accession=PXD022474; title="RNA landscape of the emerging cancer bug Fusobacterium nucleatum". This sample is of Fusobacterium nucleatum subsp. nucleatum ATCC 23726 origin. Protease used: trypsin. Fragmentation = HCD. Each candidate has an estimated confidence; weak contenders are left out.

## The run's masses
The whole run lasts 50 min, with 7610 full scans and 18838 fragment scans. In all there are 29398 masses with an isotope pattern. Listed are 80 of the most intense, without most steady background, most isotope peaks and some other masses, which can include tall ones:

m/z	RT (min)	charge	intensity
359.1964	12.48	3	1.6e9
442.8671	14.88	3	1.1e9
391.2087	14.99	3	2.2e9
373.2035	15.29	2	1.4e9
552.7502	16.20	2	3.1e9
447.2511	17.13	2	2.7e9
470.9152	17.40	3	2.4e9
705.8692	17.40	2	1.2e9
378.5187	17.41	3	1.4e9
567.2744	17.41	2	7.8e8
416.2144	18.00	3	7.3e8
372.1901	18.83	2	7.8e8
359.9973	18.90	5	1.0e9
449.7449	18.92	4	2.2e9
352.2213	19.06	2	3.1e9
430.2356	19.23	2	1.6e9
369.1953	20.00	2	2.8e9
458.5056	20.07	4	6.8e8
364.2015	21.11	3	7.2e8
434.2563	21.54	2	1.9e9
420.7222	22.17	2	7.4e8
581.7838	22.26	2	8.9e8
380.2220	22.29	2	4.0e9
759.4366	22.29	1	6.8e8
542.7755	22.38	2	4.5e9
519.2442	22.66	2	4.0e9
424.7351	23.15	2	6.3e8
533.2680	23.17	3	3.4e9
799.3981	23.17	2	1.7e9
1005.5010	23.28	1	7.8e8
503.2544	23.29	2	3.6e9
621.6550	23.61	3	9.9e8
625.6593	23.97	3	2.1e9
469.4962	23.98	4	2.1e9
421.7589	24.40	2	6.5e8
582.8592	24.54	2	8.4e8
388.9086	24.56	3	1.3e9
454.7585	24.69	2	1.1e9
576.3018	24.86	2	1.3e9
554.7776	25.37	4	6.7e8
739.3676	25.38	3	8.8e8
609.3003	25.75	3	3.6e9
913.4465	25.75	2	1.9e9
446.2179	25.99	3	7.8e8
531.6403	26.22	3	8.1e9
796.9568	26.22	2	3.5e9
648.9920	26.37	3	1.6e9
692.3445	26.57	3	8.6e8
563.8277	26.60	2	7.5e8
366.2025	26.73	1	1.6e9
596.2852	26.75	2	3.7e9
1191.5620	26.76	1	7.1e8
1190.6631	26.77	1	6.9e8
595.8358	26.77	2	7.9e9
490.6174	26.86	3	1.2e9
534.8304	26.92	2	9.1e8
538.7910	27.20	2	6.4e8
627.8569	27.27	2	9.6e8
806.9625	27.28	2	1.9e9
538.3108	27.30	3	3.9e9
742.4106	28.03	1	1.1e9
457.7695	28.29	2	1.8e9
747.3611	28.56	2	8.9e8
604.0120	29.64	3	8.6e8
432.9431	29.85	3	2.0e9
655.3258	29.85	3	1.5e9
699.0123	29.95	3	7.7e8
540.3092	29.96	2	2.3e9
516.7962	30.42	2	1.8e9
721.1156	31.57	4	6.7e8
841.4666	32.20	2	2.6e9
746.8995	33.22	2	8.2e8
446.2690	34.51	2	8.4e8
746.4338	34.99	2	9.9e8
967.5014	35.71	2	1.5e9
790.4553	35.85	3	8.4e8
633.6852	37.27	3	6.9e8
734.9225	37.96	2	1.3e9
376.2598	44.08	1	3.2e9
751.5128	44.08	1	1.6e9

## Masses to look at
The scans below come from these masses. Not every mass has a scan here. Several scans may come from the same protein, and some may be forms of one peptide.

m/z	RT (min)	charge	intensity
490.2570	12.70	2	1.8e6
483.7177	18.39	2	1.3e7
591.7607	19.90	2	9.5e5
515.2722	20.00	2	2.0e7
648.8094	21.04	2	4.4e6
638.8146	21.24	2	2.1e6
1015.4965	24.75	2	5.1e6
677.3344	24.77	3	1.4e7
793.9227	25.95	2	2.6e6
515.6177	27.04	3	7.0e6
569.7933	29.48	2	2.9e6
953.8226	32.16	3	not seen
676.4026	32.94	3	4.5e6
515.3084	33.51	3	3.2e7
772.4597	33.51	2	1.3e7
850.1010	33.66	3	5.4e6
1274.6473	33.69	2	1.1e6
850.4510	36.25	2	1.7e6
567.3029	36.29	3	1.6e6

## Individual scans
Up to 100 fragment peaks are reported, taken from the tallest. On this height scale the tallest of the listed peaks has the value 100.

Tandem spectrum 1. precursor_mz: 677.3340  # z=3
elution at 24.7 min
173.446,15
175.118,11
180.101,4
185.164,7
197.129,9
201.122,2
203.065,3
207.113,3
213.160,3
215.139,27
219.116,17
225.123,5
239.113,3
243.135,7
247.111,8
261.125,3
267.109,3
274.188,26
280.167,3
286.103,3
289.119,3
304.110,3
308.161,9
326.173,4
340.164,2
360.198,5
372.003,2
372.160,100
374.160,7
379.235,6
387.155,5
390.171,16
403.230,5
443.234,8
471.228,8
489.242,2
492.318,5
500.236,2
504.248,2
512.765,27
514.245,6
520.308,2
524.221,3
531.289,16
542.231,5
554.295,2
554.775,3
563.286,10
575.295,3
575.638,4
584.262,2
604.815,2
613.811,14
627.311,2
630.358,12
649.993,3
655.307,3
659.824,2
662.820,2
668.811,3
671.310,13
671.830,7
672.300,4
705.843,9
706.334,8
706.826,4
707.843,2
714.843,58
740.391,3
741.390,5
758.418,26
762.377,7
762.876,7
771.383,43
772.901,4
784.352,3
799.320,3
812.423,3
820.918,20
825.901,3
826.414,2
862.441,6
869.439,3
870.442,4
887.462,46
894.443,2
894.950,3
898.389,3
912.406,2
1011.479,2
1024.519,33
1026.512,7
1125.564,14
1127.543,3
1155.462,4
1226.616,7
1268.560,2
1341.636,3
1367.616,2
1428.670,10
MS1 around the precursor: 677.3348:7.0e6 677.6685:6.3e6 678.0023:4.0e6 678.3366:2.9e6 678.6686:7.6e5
Assignment: ELM(ox)VISDTTHEQVQEVR
Certainty: 99%
Other candidates: none found
From: UPF0597 protein FN1147 (FN1147, Q8REF9)
Peak identities: y1 175.118, y2 274.188, y3 403.230, y4 531.289, y5 630.358, y6 758.418, y7 887.462, y8 1024.519, y8(2+) 512.765, y9 1125.564, y9(2+) 563.286, y10 1226.616, y10(2+) 613.811, y11 1341.636, y12 1428.670, y12(2+) 714.843, y13(2+) 771.383, y14(2+) 820.918, y15(2+) 894.443, b2 243.135, b3 390.171, b4 489.242, y6-NH3 741.390, y7-H2O 869.439, y7-NH3 870.442, y8-NH3(2+) 504.248, y9-NH3(2+) 554.775, y11-NH3(2+) 662.820, y12-H2O(2+) 705.843, y12-NH3(2+) 706.334, y13-H2O(2+) 762.377, y13-NH3(2+) 762.876, y15-CH4SO(2+) 862.441, b2-H2O 225.123, b3-CH4SO 326.173, b3-H2O 372.160, b4-H2O 471.228, a2 215.139, int(VI-CO) 185.164, int(IS) 201.122, int(SD) 203.065, int(VI) 213.160, int(M(ox)V-CO) 219.116, int(TH) 239.113, int(M(ox)V) 247.111, int(LM(ox)) 261.125, int(HE) 267.109, int(TTH) 340.164, int(LM(ox)V) 360.198, y15(2+) isotope 894.950

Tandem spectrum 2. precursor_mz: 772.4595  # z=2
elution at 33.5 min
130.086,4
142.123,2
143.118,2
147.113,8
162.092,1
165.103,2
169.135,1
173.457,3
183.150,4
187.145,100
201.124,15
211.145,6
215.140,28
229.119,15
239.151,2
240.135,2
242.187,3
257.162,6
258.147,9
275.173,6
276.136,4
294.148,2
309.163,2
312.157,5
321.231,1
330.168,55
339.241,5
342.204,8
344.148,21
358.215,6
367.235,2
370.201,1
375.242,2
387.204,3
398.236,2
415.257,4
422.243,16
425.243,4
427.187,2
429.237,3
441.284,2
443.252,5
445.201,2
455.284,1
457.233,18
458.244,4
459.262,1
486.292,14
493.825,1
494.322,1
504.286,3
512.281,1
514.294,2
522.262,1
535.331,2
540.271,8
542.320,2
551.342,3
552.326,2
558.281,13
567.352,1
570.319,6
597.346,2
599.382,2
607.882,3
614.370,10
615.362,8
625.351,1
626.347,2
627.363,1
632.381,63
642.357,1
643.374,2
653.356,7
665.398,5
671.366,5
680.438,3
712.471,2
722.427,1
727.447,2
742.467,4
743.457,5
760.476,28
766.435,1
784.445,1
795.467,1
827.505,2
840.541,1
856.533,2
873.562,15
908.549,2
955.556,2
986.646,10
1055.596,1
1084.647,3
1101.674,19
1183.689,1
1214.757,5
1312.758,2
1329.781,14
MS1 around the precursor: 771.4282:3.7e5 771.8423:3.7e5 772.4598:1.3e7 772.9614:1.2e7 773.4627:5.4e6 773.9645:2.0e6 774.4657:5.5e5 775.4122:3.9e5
Assignment: TIDIDLIKPIFQK
Certainty: 99%
Other candidates: none found
From: UPF0597 protein FN1147 (FN1147, Q8REF9)
Peak identities: y1 147.113, y2 275.173, y3 422.243, y4 535.331, y5 632.381, y6 760.476, y7 873.562, y8 986.646, y8(2+) 493.825, y9 1101.674, y9(2+) 551.342, y10 1214.757, y10(2+) 607.882, y11 1329.781, y11(2+) 665.398, b2 215.140, b3 330.168, b4 443.252, b5 558.281, b6 671.366, b7 784.445, y1-NH3 130.086, y2-H2O 257.162, y2-NH3 258.147, y7-NH3 856.533, y9-NH3 1084.647, y11-NH3 1312.758, b3-H2O 312.157, b4-H2O 425.243, b5-H2O 540.271, b6-H2O 653.356, b7-H2O 766.435, a2 187.145, a4 415.257, a6 643.374, int(PI-CO) 183.150, int(ID-CO) 201.124, int(PI) 211.145, int(ID) 229.119, int(IK) 242.187, int(FQ) 276.136, int(IKP) 339.241, int(IDI) 342.204, int(DID) 344.148, int(PIF) 358.215, int(IDID) 457.233

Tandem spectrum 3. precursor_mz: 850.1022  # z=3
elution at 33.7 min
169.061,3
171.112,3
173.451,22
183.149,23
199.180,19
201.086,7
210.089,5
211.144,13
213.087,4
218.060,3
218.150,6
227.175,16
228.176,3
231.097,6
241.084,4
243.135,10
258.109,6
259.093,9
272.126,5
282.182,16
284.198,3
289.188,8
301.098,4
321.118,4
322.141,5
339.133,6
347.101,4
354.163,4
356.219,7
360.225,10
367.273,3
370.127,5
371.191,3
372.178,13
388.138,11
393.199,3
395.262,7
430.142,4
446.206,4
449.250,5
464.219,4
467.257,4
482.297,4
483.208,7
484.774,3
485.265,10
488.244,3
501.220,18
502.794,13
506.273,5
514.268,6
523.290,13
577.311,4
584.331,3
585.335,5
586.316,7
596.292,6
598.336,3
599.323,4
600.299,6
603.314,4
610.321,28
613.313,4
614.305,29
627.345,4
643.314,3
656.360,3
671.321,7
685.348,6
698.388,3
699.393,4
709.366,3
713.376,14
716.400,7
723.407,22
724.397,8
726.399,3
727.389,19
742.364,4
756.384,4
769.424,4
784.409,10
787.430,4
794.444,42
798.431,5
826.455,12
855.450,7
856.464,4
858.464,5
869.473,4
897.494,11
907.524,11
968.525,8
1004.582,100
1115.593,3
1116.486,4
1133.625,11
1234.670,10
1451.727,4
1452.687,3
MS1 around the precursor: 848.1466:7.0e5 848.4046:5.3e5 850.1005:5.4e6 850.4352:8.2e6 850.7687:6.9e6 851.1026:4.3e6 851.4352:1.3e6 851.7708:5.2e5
Assignment: ILEEEIVAAEGC(cam)TEPIALSYAAAK
Certainty: 99%
Other candidates: none found
From: UPF0597 protein FN1147 (FN1147, Q8REF9)
Peak identities: y2 218.150, y3 289.188, y4 360.225, y5 523.290, y6 610.321, y7 723.407, y8 794.444, y9 907.524, y10 1004.582, y10(2+) 502.794, y11 1133.625, y12 1234.670, y14 1451.727, b2 227.175, b3 356.219, b4 485.265, b5 614.305, b6 727.389, b7 826.455, b8 897.494, b9 968.525, b4-H2O 467.257, b5-H2O 596.292, a2 199.180, a6 699.393, int(VA) 171.112, int(PI-CO) 183.149, int(AE) 201.086, int(PI) 211.144, int(TE-H2O) 213.087, int(GC(cam)) 218.060, int(TE) 231.097, int(EE-H2O) 241.084, int(LE) 243.135, int(AEG) 258.109, int(EE) 259.093, int(AAE) 272.126, int(PIA) 282.182, int(IVA) 284.198, int(SYA) 322.141, int(EGC(cam)) 347.101, int(EEE-H2O) 370.127, int(VAAE) 371.191, int(LEE) 372.178, int(EEE) 388.138, int(PIALS) 482.297, int(LEEE) 501.220

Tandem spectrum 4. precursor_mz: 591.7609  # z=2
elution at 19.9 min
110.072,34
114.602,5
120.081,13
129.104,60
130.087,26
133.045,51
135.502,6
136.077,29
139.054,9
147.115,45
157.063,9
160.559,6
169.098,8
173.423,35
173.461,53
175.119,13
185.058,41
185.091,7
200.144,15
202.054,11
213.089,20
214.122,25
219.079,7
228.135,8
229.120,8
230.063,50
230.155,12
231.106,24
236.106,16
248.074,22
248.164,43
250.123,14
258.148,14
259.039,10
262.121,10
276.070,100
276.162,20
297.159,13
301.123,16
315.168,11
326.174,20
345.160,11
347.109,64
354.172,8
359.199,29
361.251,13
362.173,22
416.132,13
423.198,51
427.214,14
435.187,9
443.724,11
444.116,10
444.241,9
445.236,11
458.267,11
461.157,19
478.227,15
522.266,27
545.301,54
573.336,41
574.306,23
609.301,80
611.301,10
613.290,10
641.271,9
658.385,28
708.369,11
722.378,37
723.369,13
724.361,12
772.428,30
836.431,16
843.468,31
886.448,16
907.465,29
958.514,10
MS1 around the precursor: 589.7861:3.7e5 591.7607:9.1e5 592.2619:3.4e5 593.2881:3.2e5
Assignment: C(cam)DANISVM(ox)EK
Certainty: 99%
Other candidates: none found
From: Aspartyl/glutamyl-tRNA(Asn/Gln) amidotransferase subunit B (gatB, Q8R680)
Peak identities: y1 147.115, y2 276.162, y3 423.198, y4 522.266, y5 609.301, y6 722.378, y7 836.431, y8 907.465, b2 276.070, b3 347.109, b4 461.157, y1-H2O 129.104, y1-NH3 130.087, y2-H2O 258.148, y3-CH4SO 359.199, y4-CH4SO 458.267, y5-CH4SO 545.301, y6-CH4SO 658.385, y7-CH4SO 772.428, y8-CH4SO 843.468, y8-H2O(2+) 445.236, a1 133.045, a2 248.074, int(NIS-H2O) 297.159, int(NIS) 315.168

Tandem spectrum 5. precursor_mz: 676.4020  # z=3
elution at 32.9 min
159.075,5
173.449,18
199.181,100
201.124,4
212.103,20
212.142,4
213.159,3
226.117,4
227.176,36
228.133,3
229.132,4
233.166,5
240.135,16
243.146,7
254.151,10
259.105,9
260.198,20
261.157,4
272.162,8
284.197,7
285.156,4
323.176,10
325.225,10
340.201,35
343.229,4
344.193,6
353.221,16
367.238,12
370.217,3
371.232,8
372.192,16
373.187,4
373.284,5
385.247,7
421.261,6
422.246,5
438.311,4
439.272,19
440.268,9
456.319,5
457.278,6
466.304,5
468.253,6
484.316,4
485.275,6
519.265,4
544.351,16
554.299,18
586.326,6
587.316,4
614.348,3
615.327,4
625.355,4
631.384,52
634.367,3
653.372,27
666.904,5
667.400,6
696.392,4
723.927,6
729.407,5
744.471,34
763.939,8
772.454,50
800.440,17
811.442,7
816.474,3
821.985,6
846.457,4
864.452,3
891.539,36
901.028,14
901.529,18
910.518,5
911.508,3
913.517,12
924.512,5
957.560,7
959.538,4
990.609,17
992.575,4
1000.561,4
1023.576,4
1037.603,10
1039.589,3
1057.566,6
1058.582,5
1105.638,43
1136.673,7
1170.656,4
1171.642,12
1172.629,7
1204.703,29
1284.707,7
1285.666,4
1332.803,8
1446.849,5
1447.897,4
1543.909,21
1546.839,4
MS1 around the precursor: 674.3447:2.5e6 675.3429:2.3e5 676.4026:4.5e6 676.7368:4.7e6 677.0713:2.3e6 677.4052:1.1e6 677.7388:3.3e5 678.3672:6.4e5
Assignment: ILGTVPNKVDVFLSGNIIK
Certainty: 99%
Other candidates: none found
From: UPF0597 protein FN1147 (FN1147, Q8REF9)
Peak identities: y2 260.198, y3 373.284, y5 544.351, y6 631.384, y7 744.471, y8 891.539, y9 990.609, y10 1105.638, y11 1204.703, y12 1332.803, y12(2+) 666.904, y13 1446.849, y13(2+) 723.927, y14 1543.909, y14(2+) 772.454, y15(2+) 821.985, y17(2+) 901.028, y18(2+) 957.560, b2 227.176, b3 284.197, b4 385.247, b5 484.316, b10 1037.603, b11 1136.673, y6-NH3 614.348, y14-NH3(2+) 763.939, b4-H2O 367.238, b5-H2O 466.304, a2 199.181, a5 456.319, int(TV) 201.124, int(PN) 212.103, int(NK) 243.146, int(LGT-H2O) 254.151, int(SGN) 259.105, int(LGT) 272.162, int(PNK) 340.201, int(LGTV) 371.232, int(LSGN) 372.192, int(VPNK) 439.272, int(PNKVD) 554.299, int(PNKVDV) 653.372, y12(2+) isotope 667.400, y17(2+) isotope 901.529

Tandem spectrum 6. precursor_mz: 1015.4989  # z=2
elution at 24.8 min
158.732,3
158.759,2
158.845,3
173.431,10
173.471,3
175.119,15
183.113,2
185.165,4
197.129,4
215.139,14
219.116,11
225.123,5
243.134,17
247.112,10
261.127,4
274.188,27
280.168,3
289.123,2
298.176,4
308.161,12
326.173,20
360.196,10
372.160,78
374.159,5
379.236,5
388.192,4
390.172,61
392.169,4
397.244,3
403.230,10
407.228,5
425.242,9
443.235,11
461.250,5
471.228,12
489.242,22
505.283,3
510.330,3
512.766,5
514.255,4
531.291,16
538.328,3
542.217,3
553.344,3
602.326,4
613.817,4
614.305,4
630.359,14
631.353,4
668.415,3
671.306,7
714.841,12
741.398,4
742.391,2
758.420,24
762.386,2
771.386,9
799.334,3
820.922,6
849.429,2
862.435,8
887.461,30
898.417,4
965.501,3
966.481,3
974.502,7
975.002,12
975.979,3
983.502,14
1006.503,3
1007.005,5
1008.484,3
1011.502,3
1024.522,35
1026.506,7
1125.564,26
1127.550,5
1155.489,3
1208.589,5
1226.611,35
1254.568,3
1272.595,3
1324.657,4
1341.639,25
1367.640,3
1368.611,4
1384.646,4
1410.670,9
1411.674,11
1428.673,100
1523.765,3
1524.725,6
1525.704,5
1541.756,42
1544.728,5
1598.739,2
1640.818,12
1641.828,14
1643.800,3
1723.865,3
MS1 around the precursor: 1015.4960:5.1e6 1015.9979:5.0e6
Same neutral mass as scan 1, at another charge and at about the same time. Shared peaks include that scan's y9, y10, y10(2+), y11, y12, y12(2+), y13(2+) and y14(2+).
Assignment: ELM(ox)VISDTTHEQVQEVR
Certainty: 99%
Other candidates: none found
From: UPF0597 protein FN1147 (FN1147, Q8REF9)
Peak identities: y1 175.119, y2 274.188, y3 403.230, y4 531.291, y5 630.359, y6 758.420, y7 887.461, y8 1024.522, y8(2+) 512.766, y9 1125.564, y10 1226.611, y10(2+) 613.817, y11 1341.639, y12 1428.673, y12(2+) 714.841, y13 1541.756, y13(2+) 771.386, y14 1640.818, y14(2+) 820.922, b2 243.134, b3 390.172, b4 489.242, b5 602.326, b11 1272.595, y4-NH3 514.255, y6-NH3 741.398, y10-H2O 1208.589, y12-H2O 1410.670, y13-H2O 1523.765, y13-NH3 1524.725, y13-H2O(2+) 762.386, y15-CH4SO 1723.865, b2-H2O 225.123, b3-CH4SO 326.173, b3-H2O 372.160, b4-CH4SO 425.242, b4-H2O 471.228, b5-CH4SO 538.328, b11-H2O 1254.568, a2 215.139, precursor-CH4SO(2+) 983.502, precursor-H2O(2+) 1006.503, int(M(ox)V-CO) 219.116, int(M(ox)V) 247.112, int(LM(ox)) 261.127, int(LM(ox)V) 360.196, precursor-H2O(2+) isotope 1007.005, y12-H2O isotope 1411.674, y14 isotope 1641.828

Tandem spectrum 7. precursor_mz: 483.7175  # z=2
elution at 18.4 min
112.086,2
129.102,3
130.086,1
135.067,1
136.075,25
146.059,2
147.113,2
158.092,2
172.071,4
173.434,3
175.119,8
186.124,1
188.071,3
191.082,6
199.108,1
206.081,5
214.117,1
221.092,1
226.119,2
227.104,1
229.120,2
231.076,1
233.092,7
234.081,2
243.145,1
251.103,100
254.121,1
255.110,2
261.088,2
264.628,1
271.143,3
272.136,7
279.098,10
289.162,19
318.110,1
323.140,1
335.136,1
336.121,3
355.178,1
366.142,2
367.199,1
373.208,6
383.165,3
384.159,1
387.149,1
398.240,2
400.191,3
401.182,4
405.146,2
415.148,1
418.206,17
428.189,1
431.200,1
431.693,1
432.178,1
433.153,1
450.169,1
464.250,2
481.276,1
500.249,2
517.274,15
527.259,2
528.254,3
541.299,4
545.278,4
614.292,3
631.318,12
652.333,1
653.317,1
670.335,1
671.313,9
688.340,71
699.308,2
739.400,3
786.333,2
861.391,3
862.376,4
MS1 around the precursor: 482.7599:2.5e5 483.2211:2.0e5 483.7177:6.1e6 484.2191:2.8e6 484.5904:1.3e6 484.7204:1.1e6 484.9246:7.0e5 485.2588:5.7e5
Assignment: no peptide assigned

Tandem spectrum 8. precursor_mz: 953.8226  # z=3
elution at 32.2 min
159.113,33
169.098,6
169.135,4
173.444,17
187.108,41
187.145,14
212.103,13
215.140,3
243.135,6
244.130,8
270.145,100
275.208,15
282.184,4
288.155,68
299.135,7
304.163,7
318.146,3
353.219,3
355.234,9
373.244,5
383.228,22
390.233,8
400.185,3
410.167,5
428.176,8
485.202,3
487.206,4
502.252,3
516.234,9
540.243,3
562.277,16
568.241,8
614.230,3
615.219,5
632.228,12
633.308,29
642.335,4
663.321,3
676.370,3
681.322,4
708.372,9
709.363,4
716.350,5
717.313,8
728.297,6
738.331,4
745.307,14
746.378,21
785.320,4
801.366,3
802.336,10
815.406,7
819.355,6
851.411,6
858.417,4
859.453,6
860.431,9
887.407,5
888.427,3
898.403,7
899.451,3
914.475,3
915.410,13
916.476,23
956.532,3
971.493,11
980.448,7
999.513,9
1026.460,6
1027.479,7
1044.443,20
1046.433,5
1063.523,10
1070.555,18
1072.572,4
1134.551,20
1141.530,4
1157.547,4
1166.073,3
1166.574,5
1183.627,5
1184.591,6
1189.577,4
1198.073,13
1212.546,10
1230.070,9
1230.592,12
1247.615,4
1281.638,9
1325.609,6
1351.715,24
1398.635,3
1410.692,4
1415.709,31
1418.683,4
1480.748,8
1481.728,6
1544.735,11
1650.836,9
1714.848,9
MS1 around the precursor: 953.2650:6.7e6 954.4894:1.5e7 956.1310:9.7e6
Assignment: SVTIPNSEGM(ox)IGIEPAIAM(ox)GLIAGDDKK
Certainty: 90%
Other candidates: none found
From: UPF0597 protein FN1147 (FN1147, Q8REF9)
Peak identities: y2 275.208, y3 390.233, y5 562.277, y6 633.308, y14(2+) 708.372, b2 187.108, b3 288.155, y4-H2O(2+) 244.130, b2-H2O 169.098, b3-H2O 270.145, b4-H2O 383.228, a2 159.113, int(PNS) 299.135, int(GM(ox)I) 318.146, int(PAIA) 353.219, int(GLIA) 355.234, int(PNSE) 428.176, int(PNSEGM(ox)) 632.228

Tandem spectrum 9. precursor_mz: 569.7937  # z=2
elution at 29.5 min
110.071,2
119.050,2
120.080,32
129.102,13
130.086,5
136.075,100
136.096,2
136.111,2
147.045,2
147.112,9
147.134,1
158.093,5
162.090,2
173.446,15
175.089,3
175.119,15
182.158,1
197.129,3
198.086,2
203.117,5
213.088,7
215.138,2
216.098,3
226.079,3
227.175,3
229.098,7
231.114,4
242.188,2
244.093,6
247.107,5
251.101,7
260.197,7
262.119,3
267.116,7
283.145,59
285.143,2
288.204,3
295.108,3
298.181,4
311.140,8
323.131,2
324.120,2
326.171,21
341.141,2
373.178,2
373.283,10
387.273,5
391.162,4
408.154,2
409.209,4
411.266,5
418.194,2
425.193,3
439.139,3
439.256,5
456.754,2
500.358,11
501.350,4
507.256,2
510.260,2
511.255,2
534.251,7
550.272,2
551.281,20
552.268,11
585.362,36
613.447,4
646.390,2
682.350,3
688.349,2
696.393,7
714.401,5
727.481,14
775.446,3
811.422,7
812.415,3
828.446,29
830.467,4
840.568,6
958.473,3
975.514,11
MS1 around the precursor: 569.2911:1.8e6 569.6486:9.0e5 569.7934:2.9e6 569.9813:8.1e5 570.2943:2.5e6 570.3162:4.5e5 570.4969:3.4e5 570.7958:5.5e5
Assignment: YFNEPDLLK
Certainty: 99%
Other candidates: none found
From: Aspartyl/glutamyl-tRNA(Asn/Gln) amidotransferase subunit B (gatB, Q8R680)
Peak identities: y1 147.112, y2 260.197, y3 373.283, y5 585.362, y6 714.401, y7 828.446, y8 975.514, b2 311.140, y1-H2O 129.102, y1-NH3 130.086, y2-H2O 242.188, y6-H2O 696.393, y7-NH3 811.422, y8-NH3 958.473, b3-NH3 408.154, a2 283.145, int(PD) 213.088, int(NE-CO) 216.098, int(LL) 227.175, int(NE) 244.093, int(FN) 262.119, int(PDL) 326.171, int(FNE) 391.162, int(PDLL) 439.256, immonium F 120.080, immonium Y 136.075

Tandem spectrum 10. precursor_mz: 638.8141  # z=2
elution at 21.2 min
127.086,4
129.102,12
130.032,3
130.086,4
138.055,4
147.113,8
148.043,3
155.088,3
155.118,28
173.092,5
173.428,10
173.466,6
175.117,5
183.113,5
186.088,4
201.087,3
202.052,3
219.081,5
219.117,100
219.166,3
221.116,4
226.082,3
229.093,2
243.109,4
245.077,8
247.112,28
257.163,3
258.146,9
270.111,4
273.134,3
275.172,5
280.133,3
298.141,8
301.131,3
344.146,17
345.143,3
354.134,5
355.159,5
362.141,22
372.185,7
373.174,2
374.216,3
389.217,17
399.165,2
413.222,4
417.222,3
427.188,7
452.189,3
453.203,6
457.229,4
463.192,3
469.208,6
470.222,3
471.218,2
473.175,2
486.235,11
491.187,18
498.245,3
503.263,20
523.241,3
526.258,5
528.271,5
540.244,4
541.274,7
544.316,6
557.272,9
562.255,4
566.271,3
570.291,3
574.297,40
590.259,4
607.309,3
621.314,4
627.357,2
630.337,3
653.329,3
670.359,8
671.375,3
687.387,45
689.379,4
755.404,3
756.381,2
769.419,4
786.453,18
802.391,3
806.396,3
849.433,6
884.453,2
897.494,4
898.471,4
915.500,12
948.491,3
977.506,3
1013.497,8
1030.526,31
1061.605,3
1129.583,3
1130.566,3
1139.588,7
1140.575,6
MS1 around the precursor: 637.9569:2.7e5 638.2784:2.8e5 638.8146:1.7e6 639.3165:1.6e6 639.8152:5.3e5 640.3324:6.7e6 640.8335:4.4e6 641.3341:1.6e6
Assignment: M(ox)VDEVLANNQK
Certainty: 99%
Other candidates: none found
From: Aspartyl/glutamyl-tRNA(Asn/Gln) amidotransferase subunit B (gatB, Q8R680)
Peak identities: y1 147.113, y2 275.172, y3 389.217, y4 503.263, y5 574.297, y6 687.387, y7 786.453, y8 915.500, y9 1030.526, y10 1129.583, b2 247.112, b3 362.141, b4 491.187, b5 590.259, y1-H2O 129.102, y1-NH3 130.086, y2-H2O 257.163, y2-NH3 258.146, y3-NH3 372.185, y4-NH3 486.235, y5-NH3 557.272, y6-NH3 670.359, y7-NH3 769.419, y8-H2O 897.494, y8-NH3 898.471, y9-NH3 1013.497, b2-CH4SO 183.113, b3-CH4SO 298.141, b4-CH4SO 427.188, b4-H2O 473.175, b5-CH4SO 526.258, b7-H2O 756.381, a2 219.117, a4 463.192, a5 562.255, int(AN) 186.088, int(NN) 229.093, int(NQ) 243.109, int(DE) 245.077, int(VDE) 344.146

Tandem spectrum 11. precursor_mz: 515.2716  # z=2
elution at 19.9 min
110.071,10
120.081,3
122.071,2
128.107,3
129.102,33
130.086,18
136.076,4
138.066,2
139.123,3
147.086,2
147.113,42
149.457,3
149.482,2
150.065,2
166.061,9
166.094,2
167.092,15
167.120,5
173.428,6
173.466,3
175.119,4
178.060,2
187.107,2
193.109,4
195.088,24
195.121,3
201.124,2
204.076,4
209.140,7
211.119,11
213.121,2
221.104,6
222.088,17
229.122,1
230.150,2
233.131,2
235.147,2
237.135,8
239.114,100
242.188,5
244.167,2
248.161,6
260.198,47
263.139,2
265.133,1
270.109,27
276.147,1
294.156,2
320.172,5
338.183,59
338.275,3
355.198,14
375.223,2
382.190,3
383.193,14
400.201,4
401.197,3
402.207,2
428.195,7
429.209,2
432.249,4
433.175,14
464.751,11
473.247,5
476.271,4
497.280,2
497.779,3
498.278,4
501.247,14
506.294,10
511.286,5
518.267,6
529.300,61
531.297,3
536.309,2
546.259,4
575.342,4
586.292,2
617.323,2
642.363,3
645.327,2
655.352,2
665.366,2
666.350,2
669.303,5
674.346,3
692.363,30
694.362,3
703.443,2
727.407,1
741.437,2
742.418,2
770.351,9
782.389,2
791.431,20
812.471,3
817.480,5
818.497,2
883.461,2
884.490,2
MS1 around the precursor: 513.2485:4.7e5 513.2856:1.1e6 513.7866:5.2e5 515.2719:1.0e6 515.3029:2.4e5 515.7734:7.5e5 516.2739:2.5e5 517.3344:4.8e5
Assignment: THVYPGDIK
Certainty: 99%
Other candidates: none found
From: UPF0597 protein FN1147 (FN1147, Q8REF9)
Peak identities: y1 147.113, y2 260.198, y3 375.223, y4 432.249, y5 529.300, y6 692.363, y7 791.431, y8(2+) 464.751, b2 239.114, b3 338.183, b4 501.247, b7 770.351, y1-H2O 129.102, y1-NH3 130.086, y2-H2O 242.188, y5-H2O 511.286, y6-H2O 674.346, b2-H2O 221.104, b3-H2O 320.172, a2 211.119, int(HV-CO) 209.140, int(VY-CO) 235.147, int(HV) 237.135, int(VY) 263.139, int(PGD) 270.109, int(PGDI) 383.193, int(HVY) 400.201, int(YPGD) 433.175, immonium H 110.071, immonium Y 136.076

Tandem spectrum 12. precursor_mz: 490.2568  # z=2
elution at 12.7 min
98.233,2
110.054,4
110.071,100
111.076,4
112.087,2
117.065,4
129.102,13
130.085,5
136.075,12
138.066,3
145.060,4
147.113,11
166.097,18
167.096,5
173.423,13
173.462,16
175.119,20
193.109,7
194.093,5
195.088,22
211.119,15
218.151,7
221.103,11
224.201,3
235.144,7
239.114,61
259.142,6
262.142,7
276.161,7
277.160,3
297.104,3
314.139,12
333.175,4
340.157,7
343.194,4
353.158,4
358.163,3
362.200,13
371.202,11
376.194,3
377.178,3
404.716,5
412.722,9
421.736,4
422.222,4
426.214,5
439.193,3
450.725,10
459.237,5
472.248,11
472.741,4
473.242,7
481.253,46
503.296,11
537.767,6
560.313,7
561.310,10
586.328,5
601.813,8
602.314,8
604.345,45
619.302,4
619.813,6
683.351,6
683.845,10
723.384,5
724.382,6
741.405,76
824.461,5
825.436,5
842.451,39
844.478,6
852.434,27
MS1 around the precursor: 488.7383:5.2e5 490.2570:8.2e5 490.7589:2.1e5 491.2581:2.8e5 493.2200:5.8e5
Assignment: HTHTNITR
Certainty: 99%
Other candidates: none found
From: UPF0597 protein FN1147 (FN1147, Q8REF9)
Peak identities: y1 175.119, y4 503.296, y5 604.345, y6 741.405, y6(2+) 371.202, y7 842.451, y7(2+) 421.736, b2 239.114, y2-NH3 259.142, y5-H2O 586.328, y6-H2O 723.384, y6-NH3 724.382, y6-H2O(2+) 362.200, y7-NH3 825.436, y7-H2O(2+) 412.722, b2-H2O 221.103, b3-H2O 358.163, a2 211.119, precursor-H2O(2+) 481.253, int(HTN) 353.158, immonium H 110.071, immonium R-NH3 112.087, immonium H isotope 111.076

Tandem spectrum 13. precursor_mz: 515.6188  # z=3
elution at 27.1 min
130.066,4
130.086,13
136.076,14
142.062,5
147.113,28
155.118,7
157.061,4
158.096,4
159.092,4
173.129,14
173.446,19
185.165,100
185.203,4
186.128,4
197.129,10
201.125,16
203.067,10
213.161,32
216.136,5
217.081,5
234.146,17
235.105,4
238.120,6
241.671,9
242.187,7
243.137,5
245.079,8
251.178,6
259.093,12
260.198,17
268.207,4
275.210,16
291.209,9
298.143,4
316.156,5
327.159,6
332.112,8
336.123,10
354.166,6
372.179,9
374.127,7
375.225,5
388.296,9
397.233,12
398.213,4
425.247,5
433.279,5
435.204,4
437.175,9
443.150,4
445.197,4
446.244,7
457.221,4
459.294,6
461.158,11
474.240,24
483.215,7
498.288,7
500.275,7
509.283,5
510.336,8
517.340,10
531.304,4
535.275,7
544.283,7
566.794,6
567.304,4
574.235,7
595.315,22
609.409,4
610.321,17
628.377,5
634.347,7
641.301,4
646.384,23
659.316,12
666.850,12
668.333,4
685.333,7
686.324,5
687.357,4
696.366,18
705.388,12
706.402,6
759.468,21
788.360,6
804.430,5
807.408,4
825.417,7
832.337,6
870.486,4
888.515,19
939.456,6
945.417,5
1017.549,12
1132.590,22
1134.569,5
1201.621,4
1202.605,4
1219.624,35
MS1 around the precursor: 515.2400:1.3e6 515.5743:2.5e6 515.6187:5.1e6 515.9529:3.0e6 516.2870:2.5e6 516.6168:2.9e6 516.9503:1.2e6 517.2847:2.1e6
Assignment: LVISDEEIEEIKK
Certainty: 99%
Other candidates: none found
From: Aspartyl/glutamyl-tRNA(Asn/Gln) amidotransferase subunit B (gatB, Q8R680)
Peak identities: y1 147.113, y2 275.210, y3 388.296, y4 517.340, y5 646.384, y6 759.468, y7 888.515, y8 1017.549, y8(2+) 509.283, y9 1132.590, y9(2+) 566.794, y10 1219.624, y10(2+) 610.321, y11(2+) 666.850, b2 213.161, y1-NH3 130.086, y5-H2O 628.377, y7-H2O 870.486, y8-H2O(2+) 500.275, y10-H2O 1201.621, y10-NH3 1202.605, a2 185.165, int(ISD-H2O) 298.143, int(ISD) 316.156, int(SDE) 332.112, int(EEI) 372.179, int(ISDE) 445.197, int(SDEE) 461.158

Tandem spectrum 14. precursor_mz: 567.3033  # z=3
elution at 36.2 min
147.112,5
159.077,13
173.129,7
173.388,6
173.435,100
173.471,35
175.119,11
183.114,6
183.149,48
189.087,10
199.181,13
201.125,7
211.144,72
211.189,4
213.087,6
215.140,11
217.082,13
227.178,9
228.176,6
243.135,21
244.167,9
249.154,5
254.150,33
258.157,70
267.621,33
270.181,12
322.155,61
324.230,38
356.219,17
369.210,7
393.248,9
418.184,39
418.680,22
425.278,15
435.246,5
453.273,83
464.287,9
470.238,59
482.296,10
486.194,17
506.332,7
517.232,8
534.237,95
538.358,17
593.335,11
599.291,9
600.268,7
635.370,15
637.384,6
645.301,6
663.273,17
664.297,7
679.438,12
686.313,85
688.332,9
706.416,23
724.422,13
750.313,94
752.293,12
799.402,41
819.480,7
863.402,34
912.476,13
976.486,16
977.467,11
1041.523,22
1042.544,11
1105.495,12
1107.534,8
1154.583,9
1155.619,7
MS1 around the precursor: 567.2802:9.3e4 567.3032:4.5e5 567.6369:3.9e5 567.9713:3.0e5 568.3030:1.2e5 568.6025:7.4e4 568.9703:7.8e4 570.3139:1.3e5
Assignment: ASIPLIEIISEPDM(ox)R
Certainty: 99%
Other candidates: none found
From: Aspartyl/glutamyl-tRNA(Asn/Gln) amidotransferase subunit B (gatB, Q8R680)
Peak identities: y1 175.119, y2 322.155, y4 534.237, y4(2+) 267.621, y5 663.273, y6 750.313, y7 863.402, y8 976.486, b2 159.077, b4 369.210, b5 482.296, b7 724.422, y2-CH4SO 258.157, y4-CH4SO 470.238, y6-CH4SO 686.313, y8-CH4SO 912.476, y9-CH4SO 1041.523, b3-H2O 254.150, b5-H2O 464.287, b7-H2O 706.416, a3 244.167, int(IPL) 324.230, int(LIE) 356.219, int(PLIE) 453.273, int(PLIEII) 679.438

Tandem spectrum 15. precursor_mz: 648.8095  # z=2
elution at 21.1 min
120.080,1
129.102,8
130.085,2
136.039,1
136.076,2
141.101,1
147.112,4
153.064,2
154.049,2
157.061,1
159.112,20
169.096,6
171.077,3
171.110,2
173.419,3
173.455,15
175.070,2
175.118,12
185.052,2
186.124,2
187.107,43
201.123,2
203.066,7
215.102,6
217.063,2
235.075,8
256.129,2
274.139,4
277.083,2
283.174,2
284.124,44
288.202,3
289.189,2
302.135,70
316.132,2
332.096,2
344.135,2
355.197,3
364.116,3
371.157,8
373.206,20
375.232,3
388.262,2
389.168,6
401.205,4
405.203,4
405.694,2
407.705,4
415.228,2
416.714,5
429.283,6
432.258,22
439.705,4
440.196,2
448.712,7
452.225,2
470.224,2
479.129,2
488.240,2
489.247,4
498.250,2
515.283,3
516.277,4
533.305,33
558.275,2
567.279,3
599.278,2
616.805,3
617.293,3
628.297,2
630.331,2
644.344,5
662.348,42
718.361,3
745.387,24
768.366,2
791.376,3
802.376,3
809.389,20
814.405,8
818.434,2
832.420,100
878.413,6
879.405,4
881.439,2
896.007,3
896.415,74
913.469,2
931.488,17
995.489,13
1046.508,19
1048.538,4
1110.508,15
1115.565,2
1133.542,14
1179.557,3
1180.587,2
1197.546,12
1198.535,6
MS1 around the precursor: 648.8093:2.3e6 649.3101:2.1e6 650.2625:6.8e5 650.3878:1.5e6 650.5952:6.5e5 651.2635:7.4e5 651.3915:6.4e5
Assignment: VSDVSM(ox)ETGSLR
Certainty: 99%
Other candidates: none found
From: a variant or close relative of Aspartyl/glutamyl-tRNA(Asn/Gln) amidotransferase subunit B (gatB, Q8R680)
Peak identities: y1 175.118, y2 288.202, y3 375.232, y4 432.258, y5 533.305, y6 662.348, y7 809.389, y8 896.415, y8(2+) 448.712, y9 995.489, y9(2+) 498.250, y10 1110.508, y11 1197.546, y11(2+) 599.278, b2 187.107, b3 302.135, b4 401.205, b5 488.240, y4-NH3 415.228, y5-NH3 516.277, y6-H2O 644.344, y7-CH4SO 745.387, y7-H2O 791.376, y8-CH4SO 832.420, y8-H2O 878.413, y8-NH3 879.405, y8-CH4SO(2+) 416.714, y8-H2O(2+) 439.705, y8-NH3(2+) 440.196, y9-CH4SO 931.488, y9-H2O(2+) 489.247, y10-CH4SO 1046.508, y11-CH4SO 1133.542, y11-CH4SO(2+) 567.279, b2-H2O 169.096, b3-H2O 284.124, b5-H2O 470.224, a2 159.112, a3 274.139, a4 373.206, int(SD-CO) 175.070, int(SL) 201.123, int(SD) 203.066, int(DV) 215.102, int(SM(ox)-H2O) 217.063, int(SM(ox)) 235.075, int(SM(ox)E) 364.116, int(SDVS) 389.168

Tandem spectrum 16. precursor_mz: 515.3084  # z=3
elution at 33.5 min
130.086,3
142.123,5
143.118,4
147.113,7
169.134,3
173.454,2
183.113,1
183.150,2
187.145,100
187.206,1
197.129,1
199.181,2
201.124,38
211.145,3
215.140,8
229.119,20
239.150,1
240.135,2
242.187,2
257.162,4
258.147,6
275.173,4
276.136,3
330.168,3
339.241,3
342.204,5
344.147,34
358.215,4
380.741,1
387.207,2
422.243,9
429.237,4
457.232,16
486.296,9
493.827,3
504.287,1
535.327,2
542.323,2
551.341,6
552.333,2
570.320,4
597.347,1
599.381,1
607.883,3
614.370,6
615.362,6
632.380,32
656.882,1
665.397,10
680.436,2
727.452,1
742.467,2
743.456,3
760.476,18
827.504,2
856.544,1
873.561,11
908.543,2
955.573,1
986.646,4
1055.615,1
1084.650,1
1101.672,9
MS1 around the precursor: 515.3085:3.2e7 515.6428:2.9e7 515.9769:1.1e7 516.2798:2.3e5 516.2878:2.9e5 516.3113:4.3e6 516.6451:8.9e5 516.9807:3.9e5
The same neutral mass as scan 2, at another charge and at about the same time. Shared peaks include that scan's y6, y7, y8, y8(2+), y9, y9(2+), y10(2+) and y11(2+).
Assignment: TIDIDLIKPIFQK
Certainty: 99%
Other candidates: none found
From: UPF0597 protein FN1147 (FN1147, Q8REF9)
Peak identities: y1 147.113, y2 275.173, y3 422.243, y4 535.327, y5 632.380, y6 760.476, y6(2+) 380.741, y7 873.561, y8 986.646, y8(2+) 493.827, y9 1101.672, y9(2+) 551.341, y10(2+) 607.883, y11(2+) 665.397, b2 215.140, b3 330.168, y1-NH3 130.086, y2-H2O 257.162, y2-NH3 258.147, y6-NH3 743.456, y9-NH3 1084.650, y11-NH3(2+) 656.882, b2-H2O 197.129, a2 187.145, int(PI-CO) 183.150, int(ID-CO) 201.124, int(PI) 211.145, int(ID) 229.119, int(IK) 242.187, int(FQ) 276.136, int(IKP) 339.241, int(IDI) 342.204, int(DID) 344.147, int(PIF) 358.215, int(IDID) 457.232

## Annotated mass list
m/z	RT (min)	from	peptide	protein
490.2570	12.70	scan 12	HTHTNITR	FN1147
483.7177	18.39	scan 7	unknown	-
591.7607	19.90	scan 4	C(cam)DANISVM(ox)EK	gatB
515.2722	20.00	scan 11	THVYPGDIK	FN1147
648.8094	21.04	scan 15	VSDVSM(ox)ETGSLR	a variant or close relative of gatB
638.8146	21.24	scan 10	M(ox)VDEVLANNQK	gatB
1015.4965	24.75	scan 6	ELM(ox)VISDTTHEQVQEVR	FN1147
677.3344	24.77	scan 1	ELM(ox)VISDTTHEQVQEVR	FN1147
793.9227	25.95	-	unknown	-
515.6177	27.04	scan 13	LVISDEEIEEIKK	gatB
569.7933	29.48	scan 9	YFNEPDLLK	gatB
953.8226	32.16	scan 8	SVTIPNSEGM(ox)IGIEPAIAM(ox)GLIAGDDKK	FN1147
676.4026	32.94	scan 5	ILGTVPNKVDVFLSGNIIK	FN1147
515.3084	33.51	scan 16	TIDIDLIKPIFQK	FN1147
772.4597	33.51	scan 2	TIDIDLIKPIFQK	FN1147
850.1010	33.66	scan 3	ILEEEIVAAEGC(cam)TEPIALSYAAAK	FN1147
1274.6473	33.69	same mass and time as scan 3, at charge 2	ILEEEIVAAEGC(cam)TEPIALSYAAAK	FN1147
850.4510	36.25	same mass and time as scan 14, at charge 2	ASIPLIEIISEPDM(ox)R	gatB
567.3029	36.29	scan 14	ASIPLIEIISEPDM(ox)R	gatB

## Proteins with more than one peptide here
- Scans 1, 2, 3, 5, 6, 8, 11, 12 and 16: 7 peptides of UPF0597 protein FN1147 (FN1147, Q8REF9). These scans cover residues 11-34, 38-56, 60-104, 114-122, 142-149 and 188-200 of its 427 residues.
- Scans 4, 9, 10, 13, 14 and 15: 6 peptides of Aspartyl/glutamyl-tRNA(Asn/Gln) amidotransferase subunit B (gatB, Q8R680) or of its close relatives.